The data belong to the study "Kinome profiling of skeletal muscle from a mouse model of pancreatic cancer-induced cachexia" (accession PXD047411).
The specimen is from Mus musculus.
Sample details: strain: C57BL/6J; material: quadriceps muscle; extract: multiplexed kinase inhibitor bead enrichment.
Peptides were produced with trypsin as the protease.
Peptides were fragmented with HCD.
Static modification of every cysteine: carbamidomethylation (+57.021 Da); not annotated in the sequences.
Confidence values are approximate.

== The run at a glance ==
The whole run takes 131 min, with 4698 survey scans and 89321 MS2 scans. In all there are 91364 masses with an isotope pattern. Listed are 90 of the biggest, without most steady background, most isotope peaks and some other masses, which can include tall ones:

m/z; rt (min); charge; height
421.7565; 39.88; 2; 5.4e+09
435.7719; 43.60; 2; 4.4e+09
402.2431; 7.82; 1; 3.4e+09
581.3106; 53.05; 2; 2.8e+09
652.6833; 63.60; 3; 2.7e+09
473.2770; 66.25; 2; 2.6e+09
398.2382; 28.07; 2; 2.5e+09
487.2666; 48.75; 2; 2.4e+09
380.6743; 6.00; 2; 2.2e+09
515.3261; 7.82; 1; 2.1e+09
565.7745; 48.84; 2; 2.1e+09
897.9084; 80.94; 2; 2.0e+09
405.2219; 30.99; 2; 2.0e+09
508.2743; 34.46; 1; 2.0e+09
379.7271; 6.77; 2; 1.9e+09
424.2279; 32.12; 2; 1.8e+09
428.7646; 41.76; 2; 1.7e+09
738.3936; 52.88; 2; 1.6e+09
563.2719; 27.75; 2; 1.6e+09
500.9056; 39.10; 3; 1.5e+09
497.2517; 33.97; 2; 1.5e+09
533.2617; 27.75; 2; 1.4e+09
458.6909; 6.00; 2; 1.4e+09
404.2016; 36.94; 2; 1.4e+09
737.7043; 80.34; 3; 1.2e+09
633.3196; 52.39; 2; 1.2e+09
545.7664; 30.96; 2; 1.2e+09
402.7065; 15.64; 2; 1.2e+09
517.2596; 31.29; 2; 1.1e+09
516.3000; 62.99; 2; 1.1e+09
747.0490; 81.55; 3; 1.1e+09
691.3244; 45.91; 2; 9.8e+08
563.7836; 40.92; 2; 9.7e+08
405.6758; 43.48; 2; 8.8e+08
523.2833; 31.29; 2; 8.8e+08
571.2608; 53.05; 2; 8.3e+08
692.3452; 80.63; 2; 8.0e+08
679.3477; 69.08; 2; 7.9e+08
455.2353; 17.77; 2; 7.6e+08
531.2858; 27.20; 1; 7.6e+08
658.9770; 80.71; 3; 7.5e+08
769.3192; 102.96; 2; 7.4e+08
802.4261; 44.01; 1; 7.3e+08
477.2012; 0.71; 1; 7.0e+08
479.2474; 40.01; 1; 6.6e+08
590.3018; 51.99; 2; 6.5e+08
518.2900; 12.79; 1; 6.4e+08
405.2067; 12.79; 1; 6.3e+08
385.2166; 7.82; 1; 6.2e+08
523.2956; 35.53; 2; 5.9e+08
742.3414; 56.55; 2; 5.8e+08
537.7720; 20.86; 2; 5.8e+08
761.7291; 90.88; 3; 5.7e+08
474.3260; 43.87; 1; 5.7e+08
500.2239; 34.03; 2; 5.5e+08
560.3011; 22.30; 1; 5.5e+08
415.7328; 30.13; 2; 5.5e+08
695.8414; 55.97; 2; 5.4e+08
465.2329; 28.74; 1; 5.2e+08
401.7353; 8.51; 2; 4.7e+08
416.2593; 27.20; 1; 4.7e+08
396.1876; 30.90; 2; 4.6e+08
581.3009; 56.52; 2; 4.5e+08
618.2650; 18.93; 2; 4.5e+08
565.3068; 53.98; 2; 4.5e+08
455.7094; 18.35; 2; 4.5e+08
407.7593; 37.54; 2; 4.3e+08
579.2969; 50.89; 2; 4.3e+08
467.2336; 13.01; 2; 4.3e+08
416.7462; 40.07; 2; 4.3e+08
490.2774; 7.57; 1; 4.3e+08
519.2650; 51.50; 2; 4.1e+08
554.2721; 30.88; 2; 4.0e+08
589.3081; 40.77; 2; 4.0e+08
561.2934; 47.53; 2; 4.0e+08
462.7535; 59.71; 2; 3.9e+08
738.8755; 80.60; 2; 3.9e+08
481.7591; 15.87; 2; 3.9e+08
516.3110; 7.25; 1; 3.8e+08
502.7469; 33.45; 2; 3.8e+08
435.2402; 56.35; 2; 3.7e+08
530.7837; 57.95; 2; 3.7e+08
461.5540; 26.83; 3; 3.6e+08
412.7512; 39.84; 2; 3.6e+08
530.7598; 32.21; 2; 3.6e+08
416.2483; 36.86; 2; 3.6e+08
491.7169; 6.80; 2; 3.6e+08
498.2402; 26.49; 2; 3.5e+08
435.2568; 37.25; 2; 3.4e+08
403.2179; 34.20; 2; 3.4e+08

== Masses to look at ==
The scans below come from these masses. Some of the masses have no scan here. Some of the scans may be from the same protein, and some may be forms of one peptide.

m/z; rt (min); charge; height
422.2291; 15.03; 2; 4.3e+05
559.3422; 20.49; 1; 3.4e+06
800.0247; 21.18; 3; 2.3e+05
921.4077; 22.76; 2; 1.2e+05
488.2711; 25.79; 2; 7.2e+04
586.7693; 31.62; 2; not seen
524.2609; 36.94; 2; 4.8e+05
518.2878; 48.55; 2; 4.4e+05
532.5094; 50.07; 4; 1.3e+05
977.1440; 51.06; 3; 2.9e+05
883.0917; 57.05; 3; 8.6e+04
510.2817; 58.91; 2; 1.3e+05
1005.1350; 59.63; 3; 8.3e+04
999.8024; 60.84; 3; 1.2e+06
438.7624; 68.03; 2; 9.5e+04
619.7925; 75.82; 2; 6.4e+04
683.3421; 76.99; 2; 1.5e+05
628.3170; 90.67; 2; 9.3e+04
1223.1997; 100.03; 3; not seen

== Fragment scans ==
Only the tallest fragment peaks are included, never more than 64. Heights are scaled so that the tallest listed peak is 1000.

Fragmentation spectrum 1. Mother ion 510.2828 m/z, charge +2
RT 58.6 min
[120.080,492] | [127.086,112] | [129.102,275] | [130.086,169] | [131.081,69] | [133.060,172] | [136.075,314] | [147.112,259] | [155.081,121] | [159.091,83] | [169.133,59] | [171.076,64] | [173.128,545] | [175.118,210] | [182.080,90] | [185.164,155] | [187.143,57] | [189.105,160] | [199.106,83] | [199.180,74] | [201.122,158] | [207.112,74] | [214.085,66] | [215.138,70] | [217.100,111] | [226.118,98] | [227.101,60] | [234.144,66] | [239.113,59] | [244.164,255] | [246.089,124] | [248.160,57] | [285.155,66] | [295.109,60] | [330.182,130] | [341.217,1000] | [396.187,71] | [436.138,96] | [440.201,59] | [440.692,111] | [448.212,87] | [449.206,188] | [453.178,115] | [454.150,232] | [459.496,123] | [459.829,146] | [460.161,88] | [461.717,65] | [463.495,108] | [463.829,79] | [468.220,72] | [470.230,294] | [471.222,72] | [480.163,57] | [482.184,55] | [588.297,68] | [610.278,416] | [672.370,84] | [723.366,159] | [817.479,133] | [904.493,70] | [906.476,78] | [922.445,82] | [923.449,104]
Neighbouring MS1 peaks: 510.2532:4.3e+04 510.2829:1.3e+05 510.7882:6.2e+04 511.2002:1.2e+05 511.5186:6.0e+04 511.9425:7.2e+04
Sequences that fit:
- LSFM(ox)AIPPK (99%)
Peak labels: 120.080 Imm-F, 129.102 y1-H2O, 130.086 y1-NH3, 147.112 y1, 173.128 a2, 201.122 b2, 244.164 y2, 330.182 b3-H2O, 341.217 y3, 453.178 int. SFM(ox)A, 672.370 y6, 906.476 y8

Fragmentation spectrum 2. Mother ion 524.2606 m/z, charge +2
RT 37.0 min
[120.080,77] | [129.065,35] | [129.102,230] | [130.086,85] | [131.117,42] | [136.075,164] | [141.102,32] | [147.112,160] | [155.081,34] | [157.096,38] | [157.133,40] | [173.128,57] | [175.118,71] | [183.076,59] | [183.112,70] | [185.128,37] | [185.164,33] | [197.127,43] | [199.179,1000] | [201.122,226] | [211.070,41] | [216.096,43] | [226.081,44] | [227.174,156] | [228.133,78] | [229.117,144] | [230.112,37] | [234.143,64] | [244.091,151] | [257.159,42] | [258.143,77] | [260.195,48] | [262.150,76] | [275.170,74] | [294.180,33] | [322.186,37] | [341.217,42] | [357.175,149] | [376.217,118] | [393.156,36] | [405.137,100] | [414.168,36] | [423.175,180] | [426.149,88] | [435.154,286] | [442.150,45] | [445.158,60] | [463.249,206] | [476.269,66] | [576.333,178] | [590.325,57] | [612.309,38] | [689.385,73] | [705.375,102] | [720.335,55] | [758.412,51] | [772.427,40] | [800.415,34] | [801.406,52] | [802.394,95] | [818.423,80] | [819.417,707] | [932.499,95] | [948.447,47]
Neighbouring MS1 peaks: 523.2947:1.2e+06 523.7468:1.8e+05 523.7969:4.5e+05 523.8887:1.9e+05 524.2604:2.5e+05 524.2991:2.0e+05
Sequences that fit:
- VEVEDEISK (99%)
Peak labels: 129.102 y1-H2O, 130.086 y1-NH3, 147.112 y1, 201.122 a2, 229.117 b2, 234.143 y2, 476.269 y4, 720.335 y6, 948.447 y8
Probably co-isolated: LINELSTQK [z=2] - 227.174 b2, 275.170 y2, 341.217 b3, 376.217 y3, 463.249 y4, 576.333 y5, 705.375 y6, 819.417 y7, 932.499 y8

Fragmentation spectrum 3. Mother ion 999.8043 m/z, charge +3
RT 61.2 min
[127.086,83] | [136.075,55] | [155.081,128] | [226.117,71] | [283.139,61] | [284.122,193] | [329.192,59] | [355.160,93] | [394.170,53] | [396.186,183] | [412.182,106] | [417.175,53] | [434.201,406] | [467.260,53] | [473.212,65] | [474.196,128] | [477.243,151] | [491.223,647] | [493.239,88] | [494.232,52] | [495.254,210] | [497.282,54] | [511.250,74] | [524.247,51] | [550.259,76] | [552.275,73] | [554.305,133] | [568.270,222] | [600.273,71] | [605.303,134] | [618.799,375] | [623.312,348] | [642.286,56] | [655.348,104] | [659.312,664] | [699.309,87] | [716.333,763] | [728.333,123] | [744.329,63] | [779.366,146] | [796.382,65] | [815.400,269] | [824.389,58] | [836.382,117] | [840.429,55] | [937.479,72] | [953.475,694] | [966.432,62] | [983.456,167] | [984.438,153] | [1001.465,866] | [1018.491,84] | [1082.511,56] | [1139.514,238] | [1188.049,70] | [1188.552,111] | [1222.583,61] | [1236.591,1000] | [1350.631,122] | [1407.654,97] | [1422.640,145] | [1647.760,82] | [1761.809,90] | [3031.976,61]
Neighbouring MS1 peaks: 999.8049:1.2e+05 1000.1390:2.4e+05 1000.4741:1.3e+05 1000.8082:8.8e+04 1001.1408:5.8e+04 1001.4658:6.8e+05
Sequences that fit:
- GPP(ox)GAVGAP(ox)GPQGFQGPAGEPGEP(ox)GQTGPAGPR (55%)
- GPP(ox)GAVGAPGP(ox)QGFQGPAGEPGEP(ox)GQTGPAGPR (15%)
Same sequence; the site is what is uncertain.
Peak labels under the best match: 127.086 a2, 155.081 b2, 226.117 int. PQ, 283.139 int. GPQ, 284.122 int. GEP, 329.192 y3, 355.160 int. PAGE, 396.186 b5, 467.260 a6, 477.243 y10 2+, 495.254 b6, 497.282 y5, 552.275 b7, 554.305 y6, 600.273 int. P(ox)GPQGF, 605.303 b8-H2O, 618.799 y13 2+, 623.312 b8, 655.348 y7, 824.389 y18 2+, 840.429 y9, 953.475 y10, 1001.465 b12-NH3, 1018.491 b12, 1082.511 y11, 1188.049 y25 2+, 1188.552 y25 2+ isotope, 1222.583 b14, 1236.591 y13, 1350.631 b15, 1407.654 b16, 1647.760 y18, 1761.809 b20

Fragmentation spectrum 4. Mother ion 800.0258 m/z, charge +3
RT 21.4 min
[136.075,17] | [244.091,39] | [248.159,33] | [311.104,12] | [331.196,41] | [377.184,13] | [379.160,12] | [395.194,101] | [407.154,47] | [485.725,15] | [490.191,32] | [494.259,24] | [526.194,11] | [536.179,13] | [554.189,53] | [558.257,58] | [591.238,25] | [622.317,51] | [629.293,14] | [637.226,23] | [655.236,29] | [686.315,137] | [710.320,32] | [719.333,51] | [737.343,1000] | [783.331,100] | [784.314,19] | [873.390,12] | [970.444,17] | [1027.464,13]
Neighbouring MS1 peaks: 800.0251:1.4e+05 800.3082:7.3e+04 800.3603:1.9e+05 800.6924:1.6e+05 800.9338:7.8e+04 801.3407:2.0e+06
Sequences that fit:
- GESGNKGEP(ox)GSVGAQGPP(ox)GPSGEEGK (35%)
Peak labels: 485.725 y10 2+, 873.390 y9, 970.444 y10, 1027.464 y11

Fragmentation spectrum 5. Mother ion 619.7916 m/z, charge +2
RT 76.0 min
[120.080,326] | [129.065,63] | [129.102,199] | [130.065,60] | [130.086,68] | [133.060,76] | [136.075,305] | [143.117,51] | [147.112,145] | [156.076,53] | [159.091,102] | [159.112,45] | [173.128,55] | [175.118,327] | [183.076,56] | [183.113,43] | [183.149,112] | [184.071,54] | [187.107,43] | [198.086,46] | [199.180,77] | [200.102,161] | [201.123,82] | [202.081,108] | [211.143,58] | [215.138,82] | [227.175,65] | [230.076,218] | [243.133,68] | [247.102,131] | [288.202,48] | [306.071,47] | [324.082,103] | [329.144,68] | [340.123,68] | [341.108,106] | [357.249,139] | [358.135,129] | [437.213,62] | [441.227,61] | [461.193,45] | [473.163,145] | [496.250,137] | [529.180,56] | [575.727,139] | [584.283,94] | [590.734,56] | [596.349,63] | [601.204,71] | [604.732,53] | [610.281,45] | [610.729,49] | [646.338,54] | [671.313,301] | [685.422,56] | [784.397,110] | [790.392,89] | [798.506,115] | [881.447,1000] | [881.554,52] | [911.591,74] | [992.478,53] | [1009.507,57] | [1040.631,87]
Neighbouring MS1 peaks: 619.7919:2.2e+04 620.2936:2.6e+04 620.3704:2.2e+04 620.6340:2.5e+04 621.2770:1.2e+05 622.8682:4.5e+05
Sequences that fit:
- NDQPISFFDR (99%)
Peak labels: 120.080 Imm-F, 173.128 int. IS-CO, 175.118 y1, 183.113 int. IS-H2O, 183.149 int. PI-CO, 201.123 int. IS, 202.081 a2, 211.143 int. PI, 230.076 b2, 340.123 b3-H2O, 341.108 b3-NH3, 358.135 b3, 437.213 y3, 441.227 y7 2+, 496.250 y8-H2O 2+, 584.283 y4, 671.313 y5, 784.397 y6, 881.447 y7, 992.478 y8-NH3, 1009.507 y8

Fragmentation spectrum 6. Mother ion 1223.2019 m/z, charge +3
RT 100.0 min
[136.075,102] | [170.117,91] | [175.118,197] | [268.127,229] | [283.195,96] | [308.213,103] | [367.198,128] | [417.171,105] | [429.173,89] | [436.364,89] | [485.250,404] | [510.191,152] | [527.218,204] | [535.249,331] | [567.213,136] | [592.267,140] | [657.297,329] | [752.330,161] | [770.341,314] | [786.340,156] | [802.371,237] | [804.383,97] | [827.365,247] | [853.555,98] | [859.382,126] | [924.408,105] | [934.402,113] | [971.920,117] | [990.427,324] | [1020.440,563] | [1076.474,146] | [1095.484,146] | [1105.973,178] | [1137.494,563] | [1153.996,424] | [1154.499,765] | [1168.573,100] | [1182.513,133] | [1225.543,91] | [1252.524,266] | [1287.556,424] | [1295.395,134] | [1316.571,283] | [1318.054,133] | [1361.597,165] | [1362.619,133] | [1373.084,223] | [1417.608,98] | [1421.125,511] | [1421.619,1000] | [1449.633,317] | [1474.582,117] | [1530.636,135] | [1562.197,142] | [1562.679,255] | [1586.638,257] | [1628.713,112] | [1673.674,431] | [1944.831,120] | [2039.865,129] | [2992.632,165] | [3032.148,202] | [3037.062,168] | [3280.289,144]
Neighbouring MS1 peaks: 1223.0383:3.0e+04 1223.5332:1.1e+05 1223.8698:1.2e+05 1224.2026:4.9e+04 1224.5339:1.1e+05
Sequences that fit:
- GSQGSQGPAGPP(ox)GPP(ox)GPP(ox)GPP(ox)GVSGGGYDFGFEGDFYR (65%)
Peak labels: 136.075 Imm-Y, 175.118 y1, 268.127 int. GPP(ox), 367.198 int. PP(ox)GV, 417.171 b5, 485.250 y3, 527.218 b6-H2O, 535.249 int. PP(ox)GPP(ox)G, 657.297 y5, 752.330 b9-H2O, 770.341 b9, 786.340 y6, 827.365 b10, 924.408 b11, 971.920 y18 2+, 990.427 y8, 1020.440 y19 2+, 1076.474 b13-H2O, 1137.494 y9, 1153.996 y22 2+, 1154.499 y22 2+ isotope, 1182.513 y23 2+, 1252.524 y10, 1287.556 y25 2+, 1361.597 b16, 1421.125 y28 2+, 1421.619 y28 2+ isotope, 1449.633 y29 2+, 1562.197 y32 2+, 1586.638 y14, 1628.713 b19, 1673.674 y15, 2039.865 y19

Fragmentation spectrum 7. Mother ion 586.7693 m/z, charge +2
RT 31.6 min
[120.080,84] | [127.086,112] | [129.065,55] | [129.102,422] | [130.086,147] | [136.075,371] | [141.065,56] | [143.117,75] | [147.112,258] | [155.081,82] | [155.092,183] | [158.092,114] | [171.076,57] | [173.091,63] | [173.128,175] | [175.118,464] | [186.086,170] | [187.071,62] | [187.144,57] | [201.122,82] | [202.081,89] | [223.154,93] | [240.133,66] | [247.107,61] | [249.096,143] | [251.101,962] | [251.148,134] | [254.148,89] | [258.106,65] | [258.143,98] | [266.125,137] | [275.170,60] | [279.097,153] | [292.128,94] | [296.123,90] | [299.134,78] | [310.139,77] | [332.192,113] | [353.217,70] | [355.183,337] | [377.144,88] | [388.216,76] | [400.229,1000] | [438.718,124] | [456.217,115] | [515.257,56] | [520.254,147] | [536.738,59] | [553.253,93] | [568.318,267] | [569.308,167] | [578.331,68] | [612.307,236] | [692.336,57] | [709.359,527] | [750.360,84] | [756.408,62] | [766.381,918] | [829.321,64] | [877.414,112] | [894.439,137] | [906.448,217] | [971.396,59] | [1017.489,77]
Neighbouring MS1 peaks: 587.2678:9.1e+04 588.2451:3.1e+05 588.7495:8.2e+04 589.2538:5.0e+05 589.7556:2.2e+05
Sequences that fit:
- DYQGPPDPQR (99%)
Peak labels: 127.086 int. GP-CO, 136.075 Imm-Y, 155.081 int. GP, 158.092 y1-NH3, 175.118 y1, 186.086 int. QG, 251.101 a2, 279.097 b2, 292.128 int. YQ, 310.139 int. PPD, 355.183 y6 2+, 400.229 y3, 438.718 y8-H2O 2+, 515.257 y4, 520.254 y9-H2O 2+, 612.307 y5, 692.336 y6-NH3, 709.359 y6, 766.381 y7, 877.414 y8-NH3, 894.439 y8

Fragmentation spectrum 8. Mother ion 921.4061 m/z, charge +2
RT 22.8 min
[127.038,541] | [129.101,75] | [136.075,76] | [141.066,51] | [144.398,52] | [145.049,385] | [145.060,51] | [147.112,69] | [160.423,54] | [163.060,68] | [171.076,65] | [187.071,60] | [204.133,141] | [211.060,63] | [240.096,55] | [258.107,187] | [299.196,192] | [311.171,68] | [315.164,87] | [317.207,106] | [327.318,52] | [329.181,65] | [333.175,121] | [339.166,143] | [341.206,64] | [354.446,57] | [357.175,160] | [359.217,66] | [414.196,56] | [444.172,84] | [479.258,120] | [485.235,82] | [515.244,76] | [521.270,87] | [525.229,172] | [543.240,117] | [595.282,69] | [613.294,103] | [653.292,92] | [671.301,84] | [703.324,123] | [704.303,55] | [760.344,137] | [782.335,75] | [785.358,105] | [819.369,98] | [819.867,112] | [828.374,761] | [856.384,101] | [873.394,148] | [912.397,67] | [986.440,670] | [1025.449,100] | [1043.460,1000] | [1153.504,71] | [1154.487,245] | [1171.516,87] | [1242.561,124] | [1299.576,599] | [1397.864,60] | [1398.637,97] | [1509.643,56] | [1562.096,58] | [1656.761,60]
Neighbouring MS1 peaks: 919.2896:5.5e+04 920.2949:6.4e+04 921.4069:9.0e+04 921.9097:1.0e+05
Sequences that fit:
- GEP(ox)GSVGAQGP(ox)P(ox)GPSGEEGK (70%)
Peak labels: 129.101 y1-H2O, 145.060 int. GS, 147.112 y1, 171.076 int. P(ox)G, 187.071 b2, 204.133 y2, 240.096 int. P(ox)GS-H2O, 258.107 int. P(ox)GS, 315.164 y3-H2O, 333.175 y3, 357.175 int. P(ox)GSV, 414.196 int. P(ox)GSVG, 444.172 b5, 485.235 int. P(ox)GSVGA, 515.244 a6, 525.229 b6-H2O, 543.240 b6, 653.292 b8-H2O, 671.301 b8, 703.324 y7, 760.344 y8, 782.335 b9-NH3, 819.369 y18-H2O 2+, 819.867 y18-NH3 2+, 828.374 y18 2+, 856.384 b10, 873.394 y9, 912.397 precursor-H2O 2+, 986.440 y10, 1025.449 y11-H2O, 1043.460 y11, 1153.504 y12-H2O, 1154.487 y12-NH3, 1171.516 y12, 1242.561 y13, 1299.576 y14, 1398.637 y15, 1509.643 b17

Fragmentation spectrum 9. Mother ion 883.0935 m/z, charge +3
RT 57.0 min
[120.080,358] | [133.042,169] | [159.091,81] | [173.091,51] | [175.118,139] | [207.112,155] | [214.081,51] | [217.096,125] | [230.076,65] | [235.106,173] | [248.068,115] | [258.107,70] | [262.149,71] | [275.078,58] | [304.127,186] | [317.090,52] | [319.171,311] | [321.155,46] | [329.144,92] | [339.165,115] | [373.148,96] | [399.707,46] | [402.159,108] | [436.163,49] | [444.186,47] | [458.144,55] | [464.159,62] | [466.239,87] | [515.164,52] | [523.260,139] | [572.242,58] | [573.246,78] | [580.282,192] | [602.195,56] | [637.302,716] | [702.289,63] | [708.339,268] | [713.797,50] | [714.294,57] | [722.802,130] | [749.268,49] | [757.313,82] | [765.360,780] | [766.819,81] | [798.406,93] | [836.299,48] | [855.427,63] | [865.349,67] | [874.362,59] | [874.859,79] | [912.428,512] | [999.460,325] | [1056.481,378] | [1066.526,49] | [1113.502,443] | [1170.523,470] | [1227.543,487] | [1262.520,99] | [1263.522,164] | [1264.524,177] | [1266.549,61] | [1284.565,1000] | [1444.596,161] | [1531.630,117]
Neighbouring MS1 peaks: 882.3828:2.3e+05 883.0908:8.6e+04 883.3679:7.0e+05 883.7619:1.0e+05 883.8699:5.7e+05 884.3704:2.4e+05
Sequences that fit:
- GENGIVGPTGSVGAAGP(ox)SGPNGP(ox)P(ox)GPVGSR (10%)
- GENGIVGPTGSVGAAGP(ox)SGPNGPP(ox)GP(ox)VGSR (10%)
- GENGIVGP(ox)TGSVGAAGPSGPNGP(ox)P(ox)GPVGSR (10%)
- GENGIVGP(ox)TGSVGAAGPSGPNGPP(ox)GP(ox)VGSR (5%)
Same sequence; the site is what is uncertain.
Peak labels under the best match: 175.118 y1, 262.149 y2, 319.171 y3, 399.707 y8 2+, 798.406 y8, 855.427 y9, 1066.526 y11

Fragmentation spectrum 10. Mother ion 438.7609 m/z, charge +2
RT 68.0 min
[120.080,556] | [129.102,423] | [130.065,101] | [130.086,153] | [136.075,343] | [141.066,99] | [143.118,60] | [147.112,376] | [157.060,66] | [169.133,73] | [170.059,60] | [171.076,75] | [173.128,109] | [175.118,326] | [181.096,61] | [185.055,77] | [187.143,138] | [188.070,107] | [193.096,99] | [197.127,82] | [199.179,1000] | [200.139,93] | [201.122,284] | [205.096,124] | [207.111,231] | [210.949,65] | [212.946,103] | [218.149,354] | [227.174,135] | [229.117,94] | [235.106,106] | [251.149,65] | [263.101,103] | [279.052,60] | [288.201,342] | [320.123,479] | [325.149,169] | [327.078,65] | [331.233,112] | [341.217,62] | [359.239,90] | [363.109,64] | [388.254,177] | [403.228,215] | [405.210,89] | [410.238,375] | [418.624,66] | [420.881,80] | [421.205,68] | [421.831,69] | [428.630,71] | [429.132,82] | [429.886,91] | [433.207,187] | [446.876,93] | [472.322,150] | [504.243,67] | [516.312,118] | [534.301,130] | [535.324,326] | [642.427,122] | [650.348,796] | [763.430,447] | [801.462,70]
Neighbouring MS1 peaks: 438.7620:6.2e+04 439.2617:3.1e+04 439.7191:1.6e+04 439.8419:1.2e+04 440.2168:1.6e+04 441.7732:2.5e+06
Sequences that fit:
- LLDFLQK (80%)
Peak labels: 120.080 Imm-F, 129.102 y1-H2O, 130.086 y1-NH3, 147.112 y1, 199.179 a2, 227.174 b2, 388.254 y3, 504.243 int. DFLQ, 535.324 y4, 650.348 y5, 763.430 y6

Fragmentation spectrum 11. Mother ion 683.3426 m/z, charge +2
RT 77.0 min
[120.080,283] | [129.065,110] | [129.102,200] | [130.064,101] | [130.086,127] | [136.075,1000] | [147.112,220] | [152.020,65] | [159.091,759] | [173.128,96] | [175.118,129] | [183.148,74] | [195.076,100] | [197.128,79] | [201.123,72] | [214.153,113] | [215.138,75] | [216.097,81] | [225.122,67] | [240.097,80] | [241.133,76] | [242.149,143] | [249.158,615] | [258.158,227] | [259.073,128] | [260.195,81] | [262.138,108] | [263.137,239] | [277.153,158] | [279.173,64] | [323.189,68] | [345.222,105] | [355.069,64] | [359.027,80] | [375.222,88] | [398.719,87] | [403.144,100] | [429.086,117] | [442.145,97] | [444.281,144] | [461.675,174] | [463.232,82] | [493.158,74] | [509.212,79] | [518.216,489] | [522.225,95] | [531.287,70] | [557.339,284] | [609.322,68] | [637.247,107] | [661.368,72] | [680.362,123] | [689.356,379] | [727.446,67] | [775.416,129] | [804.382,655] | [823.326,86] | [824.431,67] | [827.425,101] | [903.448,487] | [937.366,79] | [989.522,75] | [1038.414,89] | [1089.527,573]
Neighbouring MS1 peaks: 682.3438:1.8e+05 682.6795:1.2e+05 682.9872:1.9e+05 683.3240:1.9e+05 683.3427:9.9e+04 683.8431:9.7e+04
Sequences that fit:
- YIWVDGTGEGLR (99%)
Peak labels: 136.075 Imm-Y, 159.091 Imm-W, 175.118 y1, 216.097 int. GTG, 249.158 a2, 277.153 b2, 345.222 y3, 463.232 b3, 531.287 y5, 689.356 y7, 804.382 y8, 903.448 y9, 1089.527 y10

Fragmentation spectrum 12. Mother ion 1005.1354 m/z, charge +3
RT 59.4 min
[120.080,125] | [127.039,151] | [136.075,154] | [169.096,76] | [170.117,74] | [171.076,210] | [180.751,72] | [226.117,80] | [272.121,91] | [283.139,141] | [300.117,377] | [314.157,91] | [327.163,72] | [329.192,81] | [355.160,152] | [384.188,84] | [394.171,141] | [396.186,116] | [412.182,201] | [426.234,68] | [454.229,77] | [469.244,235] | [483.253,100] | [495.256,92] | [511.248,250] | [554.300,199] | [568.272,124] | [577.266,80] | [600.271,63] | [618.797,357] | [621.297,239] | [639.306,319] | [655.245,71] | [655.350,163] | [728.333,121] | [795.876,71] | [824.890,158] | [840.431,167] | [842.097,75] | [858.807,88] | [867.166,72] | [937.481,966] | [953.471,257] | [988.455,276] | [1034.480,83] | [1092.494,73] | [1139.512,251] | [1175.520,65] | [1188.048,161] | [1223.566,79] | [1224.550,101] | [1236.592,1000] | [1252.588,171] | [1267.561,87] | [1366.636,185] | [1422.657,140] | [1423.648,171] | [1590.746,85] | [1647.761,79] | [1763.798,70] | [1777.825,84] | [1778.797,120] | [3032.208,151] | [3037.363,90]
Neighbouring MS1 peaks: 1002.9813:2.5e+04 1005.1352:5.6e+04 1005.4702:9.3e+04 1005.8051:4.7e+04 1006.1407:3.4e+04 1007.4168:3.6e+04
Sequences that fit:
- GP(ox)P(ox)GAVGAP(ox)GPQGFQGPAGEP(ox)GEPGQTGPAGPR (60%)
- GP(ox)P(ox)GAVGAPGP(ox)QGFQGPAGEP(ox)GEPGQTGPAGPR (10%)
Same sequence; the site is what is uncertain.
Peak labels under the best match: 120.080 Imm-F, 169.096 int. PA, 171.076 b2, 226.117 int. PQ, 283.139 int. GPQ, 300.117 int. GEP(ox), 327.163 int. TGPA, 329.192 y3, 355.160 int. P(ox)P(ox)GA, 384.188 a5, 394.171 b5-H2O, 396.186 int. P(ox)GPQ, 412.182 b5, 454.229 int. P(ox)P(ox)GAV, 469.244 y10 2+, 483.253 a6, 511.248 b6, 554.300 y6, 568.272 b7, 618.797 y13 2+, 621.297 b8-H2O, 639.306 b8, 655.350 y7, 795.876 y17 2+, 840.431 y9, 937.481 y10, 1034.480 b12, 1188.048 y25 2+, 1223.566 y26 2+, 1236.592 y13, 1366.636 b15, 1422.657 y15, 1423.648 b16, 1590.746 y17, 1647.761 y18, 1777.825 b20

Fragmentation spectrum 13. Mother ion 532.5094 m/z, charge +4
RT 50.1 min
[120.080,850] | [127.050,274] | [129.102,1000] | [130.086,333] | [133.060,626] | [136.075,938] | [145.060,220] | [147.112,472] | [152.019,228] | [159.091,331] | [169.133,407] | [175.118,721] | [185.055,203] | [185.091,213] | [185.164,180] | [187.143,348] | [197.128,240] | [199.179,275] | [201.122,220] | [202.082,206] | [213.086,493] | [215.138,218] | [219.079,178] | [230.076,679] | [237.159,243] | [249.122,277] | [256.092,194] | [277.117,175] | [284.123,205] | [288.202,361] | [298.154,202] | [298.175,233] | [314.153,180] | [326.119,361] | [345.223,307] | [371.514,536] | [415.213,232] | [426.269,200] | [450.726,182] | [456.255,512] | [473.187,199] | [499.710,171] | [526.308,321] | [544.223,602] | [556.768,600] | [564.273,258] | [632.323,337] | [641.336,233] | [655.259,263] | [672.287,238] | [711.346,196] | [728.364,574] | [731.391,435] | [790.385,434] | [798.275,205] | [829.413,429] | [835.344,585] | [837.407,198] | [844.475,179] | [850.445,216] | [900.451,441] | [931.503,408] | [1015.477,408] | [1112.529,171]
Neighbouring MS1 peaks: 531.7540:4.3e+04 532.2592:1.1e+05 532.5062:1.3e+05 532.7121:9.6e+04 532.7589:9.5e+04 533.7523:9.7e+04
Sequences that fit:
- GSEEWKPVTPDATSDTHLR at M+1 (99%)
Peak labels: 127.050 b2-H2O, 145.060 b2, 159.091 Imm-W, 175.118 y1, 256.092 b3-H2O, 284.123 int. PDA, 288.202 y2, 298.175 int. PVT, 371.514 y10 3+, 415.213 y7 2+, 426.269 int. KPVT, 450.726 y8 2+, 526.308 y4, 556.768 y10 2+, 641.336 y5, 711.346 y6-NH3, 728.364 y6, 829.413 y7, 900.451 y8, 1015.477 y9, 1112.529 y10

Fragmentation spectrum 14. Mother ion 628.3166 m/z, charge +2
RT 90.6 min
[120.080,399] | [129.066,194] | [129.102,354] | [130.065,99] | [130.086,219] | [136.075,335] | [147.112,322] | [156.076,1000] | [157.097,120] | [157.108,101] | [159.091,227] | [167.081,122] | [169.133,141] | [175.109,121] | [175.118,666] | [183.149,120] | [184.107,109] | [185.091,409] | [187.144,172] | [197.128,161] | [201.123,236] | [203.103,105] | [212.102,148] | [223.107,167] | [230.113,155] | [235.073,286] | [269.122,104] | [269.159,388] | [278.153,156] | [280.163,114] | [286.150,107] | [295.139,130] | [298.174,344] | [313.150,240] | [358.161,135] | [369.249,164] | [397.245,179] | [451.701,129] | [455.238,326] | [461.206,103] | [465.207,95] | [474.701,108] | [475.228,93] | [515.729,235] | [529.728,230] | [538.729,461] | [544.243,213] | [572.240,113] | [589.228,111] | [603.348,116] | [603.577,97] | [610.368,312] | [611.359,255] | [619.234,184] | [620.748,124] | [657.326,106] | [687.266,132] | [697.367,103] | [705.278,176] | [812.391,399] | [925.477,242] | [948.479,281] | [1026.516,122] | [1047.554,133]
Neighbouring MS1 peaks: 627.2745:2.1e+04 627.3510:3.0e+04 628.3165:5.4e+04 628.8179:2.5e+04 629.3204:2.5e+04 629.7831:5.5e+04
Sequences that fit:
- AGTTLDEIWLH (99%)
Peak labels: 129.066 b2, 156.076 y1, 159.091 Imm-W, 212.102 b3-H2O, 230.113 b3, 269.159 y2, 313.150 b4-H2O, 358.161 int. LDE, 455.238 y3, 697.367 y5, 812.391 y6, 925.477 y7, 1026.516 y8

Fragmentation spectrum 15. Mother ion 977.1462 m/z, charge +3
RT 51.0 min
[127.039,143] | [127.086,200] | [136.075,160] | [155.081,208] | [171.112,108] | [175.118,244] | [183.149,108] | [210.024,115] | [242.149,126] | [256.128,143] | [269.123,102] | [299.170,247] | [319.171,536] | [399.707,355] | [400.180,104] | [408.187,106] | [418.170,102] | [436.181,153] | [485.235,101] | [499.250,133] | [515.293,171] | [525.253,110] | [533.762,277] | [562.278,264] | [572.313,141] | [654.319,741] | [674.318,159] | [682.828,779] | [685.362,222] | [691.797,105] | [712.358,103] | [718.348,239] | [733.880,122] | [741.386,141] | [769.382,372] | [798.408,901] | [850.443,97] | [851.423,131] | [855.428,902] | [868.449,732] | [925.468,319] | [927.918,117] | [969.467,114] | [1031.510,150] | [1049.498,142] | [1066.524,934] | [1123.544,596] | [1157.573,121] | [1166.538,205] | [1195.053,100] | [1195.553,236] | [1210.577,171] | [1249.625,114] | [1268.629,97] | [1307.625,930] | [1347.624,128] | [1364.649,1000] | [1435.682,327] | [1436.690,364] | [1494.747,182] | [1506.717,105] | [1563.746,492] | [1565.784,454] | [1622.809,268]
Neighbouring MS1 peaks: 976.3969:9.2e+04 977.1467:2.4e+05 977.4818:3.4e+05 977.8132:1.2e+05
Sequences that fit:
- GP(ox)KGENGIVGPTGSVGAAGPSGPNGP(ox)P(ox)GPVGSR (45%)
Peak labels: 127.086 int. GP-CO, 155.081 int. GP, 171.112 int. GI, 175.118 y1, 242.149 int. P(ox)K, 256.128 int. GPT, 269.123 int. GPN, 299.170 b3, 319.171 y3, 399.707 y8 2+, 485.235 b5, 499.250 int. PTGSVG, 515.293 y5, 525.253 y11-NH3 2+, 533.762 y11 2+, 562.278 y12 2+, 572.313 y6, 654.319 y14 2+, 674.318 y15-NH3 2+, 682.828 y15 2+, 685.362 y7, 712.358 b16 2+, 718.348 y16 2+, 741.386 a8, 769.382 b8, 798.408 y8, 850.443 b9-H2O, 851.423 b9-NH3, 855.428 y9, 868.449 b9, 925.468 b10, 969.467 y10, 1049.498 y11-NH3, 1066.524 y11, 1123.544 y12, 1157.573 y27-NH3 2+, 1210.577 y13, 1307.625 y14, 1347.624 y15-NH3, 1364.649 y15, 1435.682 y16, 1436.690 y16 isotope, 1494.747 b17, 1506.717 y17, 1563.746 y18, 1565.784 b18, 1622.809 b19

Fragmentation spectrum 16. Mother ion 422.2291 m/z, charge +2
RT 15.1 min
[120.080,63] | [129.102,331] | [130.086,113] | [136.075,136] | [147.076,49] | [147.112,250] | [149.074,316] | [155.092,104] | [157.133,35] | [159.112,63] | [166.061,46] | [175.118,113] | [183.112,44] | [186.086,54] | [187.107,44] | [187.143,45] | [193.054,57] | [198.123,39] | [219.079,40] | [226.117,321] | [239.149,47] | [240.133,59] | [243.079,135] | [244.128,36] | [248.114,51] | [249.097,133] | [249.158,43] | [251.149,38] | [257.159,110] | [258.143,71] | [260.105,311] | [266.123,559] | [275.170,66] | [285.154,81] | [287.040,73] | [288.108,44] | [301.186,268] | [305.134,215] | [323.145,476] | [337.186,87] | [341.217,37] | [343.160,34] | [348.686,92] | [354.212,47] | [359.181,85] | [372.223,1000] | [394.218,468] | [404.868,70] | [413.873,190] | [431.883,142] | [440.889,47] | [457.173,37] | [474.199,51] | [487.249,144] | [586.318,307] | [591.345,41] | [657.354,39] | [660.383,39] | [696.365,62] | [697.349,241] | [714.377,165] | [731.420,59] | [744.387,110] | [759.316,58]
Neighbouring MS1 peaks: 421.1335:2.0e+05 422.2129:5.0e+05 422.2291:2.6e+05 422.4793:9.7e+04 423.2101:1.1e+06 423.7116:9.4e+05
Sequences that fit:
- VSDLQPGK (65%)
- VTSPSPQK (10%)
More than one peptide fits the precursor and some of the fragments.
Peak labels under the best match: 129.102 y1-H2O, 130.086 y1-NH3, 147.112 y1, 159.112 a2, 187.107 b2, 301.186 y3, 657.354 y6, 697.349 b7, 744.387 y7
Probably co-isolated: MQVDPQK [z=2] - 260.105 b2, 275.170 y2, 372.223 y3, 474.199 b4, 487.249 y4, 586.318 y5, 714.377 y6

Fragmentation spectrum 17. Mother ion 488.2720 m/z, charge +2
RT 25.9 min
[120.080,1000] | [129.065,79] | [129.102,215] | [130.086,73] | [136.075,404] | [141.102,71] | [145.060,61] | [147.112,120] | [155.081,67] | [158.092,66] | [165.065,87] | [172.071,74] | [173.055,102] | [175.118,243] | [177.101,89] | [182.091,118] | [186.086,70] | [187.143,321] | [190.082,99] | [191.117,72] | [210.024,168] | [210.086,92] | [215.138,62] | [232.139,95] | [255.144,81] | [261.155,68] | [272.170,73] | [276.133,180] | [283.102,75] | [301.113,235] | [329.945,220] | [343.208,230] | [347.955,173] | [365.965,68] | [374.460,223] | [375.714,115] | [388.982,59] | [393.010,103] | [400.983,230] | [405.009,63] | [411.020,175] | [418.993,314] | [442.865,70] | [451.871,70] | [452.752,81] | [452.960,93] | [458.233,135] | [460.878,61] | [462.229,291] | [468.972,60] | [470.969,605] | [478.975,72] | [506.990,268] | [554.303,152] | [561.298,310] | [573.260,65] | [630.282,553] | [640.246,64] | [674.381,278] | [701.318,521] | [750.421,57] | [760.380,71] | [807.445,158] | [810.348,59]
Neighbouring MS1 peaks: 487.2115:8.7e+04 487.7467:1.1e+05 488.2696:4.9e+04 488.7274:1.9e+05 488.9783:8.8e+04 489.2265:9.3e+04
Sequences that fit:
- APGPVGPAGPR (90%)
Peak labels: 141.102 a2, 158.092 y1-NH3, 175.118 y1, 255.144 y2-NH3, 272.170 y2, 375.714 y8 2+, 452.752 y10 2+, 554.303 y6, 750.421 y8, 807.445 y9

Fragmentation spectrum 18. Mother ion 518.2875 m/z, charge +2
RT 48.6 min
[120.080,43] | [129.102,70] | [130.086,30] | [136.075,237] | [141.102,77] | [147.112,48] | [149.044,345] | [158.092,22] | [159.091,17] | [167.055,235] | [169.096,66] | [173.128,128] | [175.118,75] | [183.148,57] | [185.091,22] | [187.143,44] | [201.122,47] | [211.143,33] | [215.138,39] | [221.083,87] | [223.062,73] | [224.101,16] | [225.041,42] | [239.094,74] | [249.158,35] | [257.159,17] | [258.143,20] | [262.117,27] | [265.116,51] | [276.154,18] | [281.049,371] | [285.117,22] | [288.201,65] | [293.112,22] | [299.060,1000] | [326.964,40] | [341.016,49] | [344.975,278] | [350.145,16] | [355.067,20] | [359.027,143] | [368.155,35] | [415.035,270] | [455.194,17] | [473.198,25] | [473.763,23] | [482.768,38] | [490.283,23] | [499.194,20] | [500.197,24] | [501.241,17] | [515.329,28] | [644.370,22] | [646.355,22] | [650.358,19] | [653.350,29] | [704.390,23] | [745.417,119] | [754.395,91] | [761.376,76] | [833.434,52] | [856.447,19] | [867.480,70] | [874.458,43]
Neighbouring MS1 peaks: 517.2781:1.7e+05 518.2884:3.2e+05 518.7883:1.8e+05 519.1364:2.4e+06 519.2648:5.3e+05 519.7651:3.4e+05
Sequences that fit:
- APLTYTLEK (90%)
Peak labels: 129.102 y1-H2O, 130.086 y1-NH3, 136.075 Imm-Y, 141.102 a2, 147.112 y1, 169.096 b2, 258.143 y2-H2O, 276.154 y2, 473.763 y8-H2O 2+, 482.768 y8 2+, 490.283 y4, 653.350 y5, 754.395 y6, 867.480 y7
Probably co-isolated: YETELNLR [z=2] - 175.118 y1, 288.201 y2, 293.112 b2, 515.329 y4, 644.370 y5, 745.417 y6, 874.458 y7

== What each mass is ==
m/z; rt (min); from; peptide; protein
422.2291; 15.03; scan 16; VSDLQPGK (uncertain); Myom3, if the peptide is right
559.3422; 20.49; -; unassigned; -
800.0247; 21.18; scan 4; GESGNKGEP(ox)GSVGAQGPP(ox)GPSGEEGK (only a guess); Col1a2, if the peptide is right
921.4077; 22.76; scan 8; GEP(ox)GSVGAQGP(ox)P(ox)GPSGEEGK (uncertain); Col1a2, if the peptide is right
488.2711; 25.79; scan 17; APGPVGPAGPR; Col1a2
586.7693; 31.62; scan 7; DYQGPPDPQR; Myom3
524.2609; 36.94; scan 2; VEVEDEISK; Myom3
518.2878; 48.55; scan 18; APLTYTLEK; Myom3
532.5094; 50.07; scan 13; GSEEWKPVTPDATSDTHLR at M+1; Myom3
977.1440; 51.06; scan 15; GP(ox)KGENGIVGPTGSVGAAGPSGPNGP(ox)P(ox)GPVGSR (only a guess); Col1a2, if the peptide is right
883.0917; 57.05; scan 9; GENGIVGPTGSVGAAGP(ox)SGPNGP(ox)P(ox)GPVGSR (only a guess); Col1a2, if the peptide is right
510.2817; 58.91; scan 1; LSFM(ox)AIPPK; CSN3 of Bos taurus, a contaminant
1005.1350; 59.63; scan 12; GP(ox)P(ox)GAVGAP(ox)GPQGFQGPAGEP(ox)GEPGQTGPAGPR (uncertain); Col1a2, if the peptide is right
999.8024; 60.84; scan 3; GPP(ox)GAVGAP(ox)GPQGFQGPAGEPGEP(ox)GQTGPAGPR (uncertain); Col1a2, if the peptide is right
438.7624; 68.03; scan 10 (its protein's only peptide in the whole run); LLDFLQK (uncertain); Supt20h, if the peptide is right (rests on one peptide)
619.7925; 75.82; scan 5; NDQPISFFDR; Myom3
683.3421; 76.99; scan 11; YIWVDGTGEGLR; Glul
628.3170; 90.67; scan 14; AGTTLDEIWLH; Myom3
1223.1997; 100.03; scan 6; GSQGSQGPAGPP(ox)GPP(ox)GPP(ox)GPP(ox)GVSGGGYDFGFEGDFYR (uncertain); Col1a2, if the peptide is right

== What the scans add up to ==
- Scans 2, 5, 7, 13, 14 and 18: 6 peptides of Myomesin-3 (Myom3, A2ABU4). These scans cover residues 531-539, 846-864, 937-955, 1271-1281 and 1373-1382 of its 1439 residues. Scan 16 may belong here too.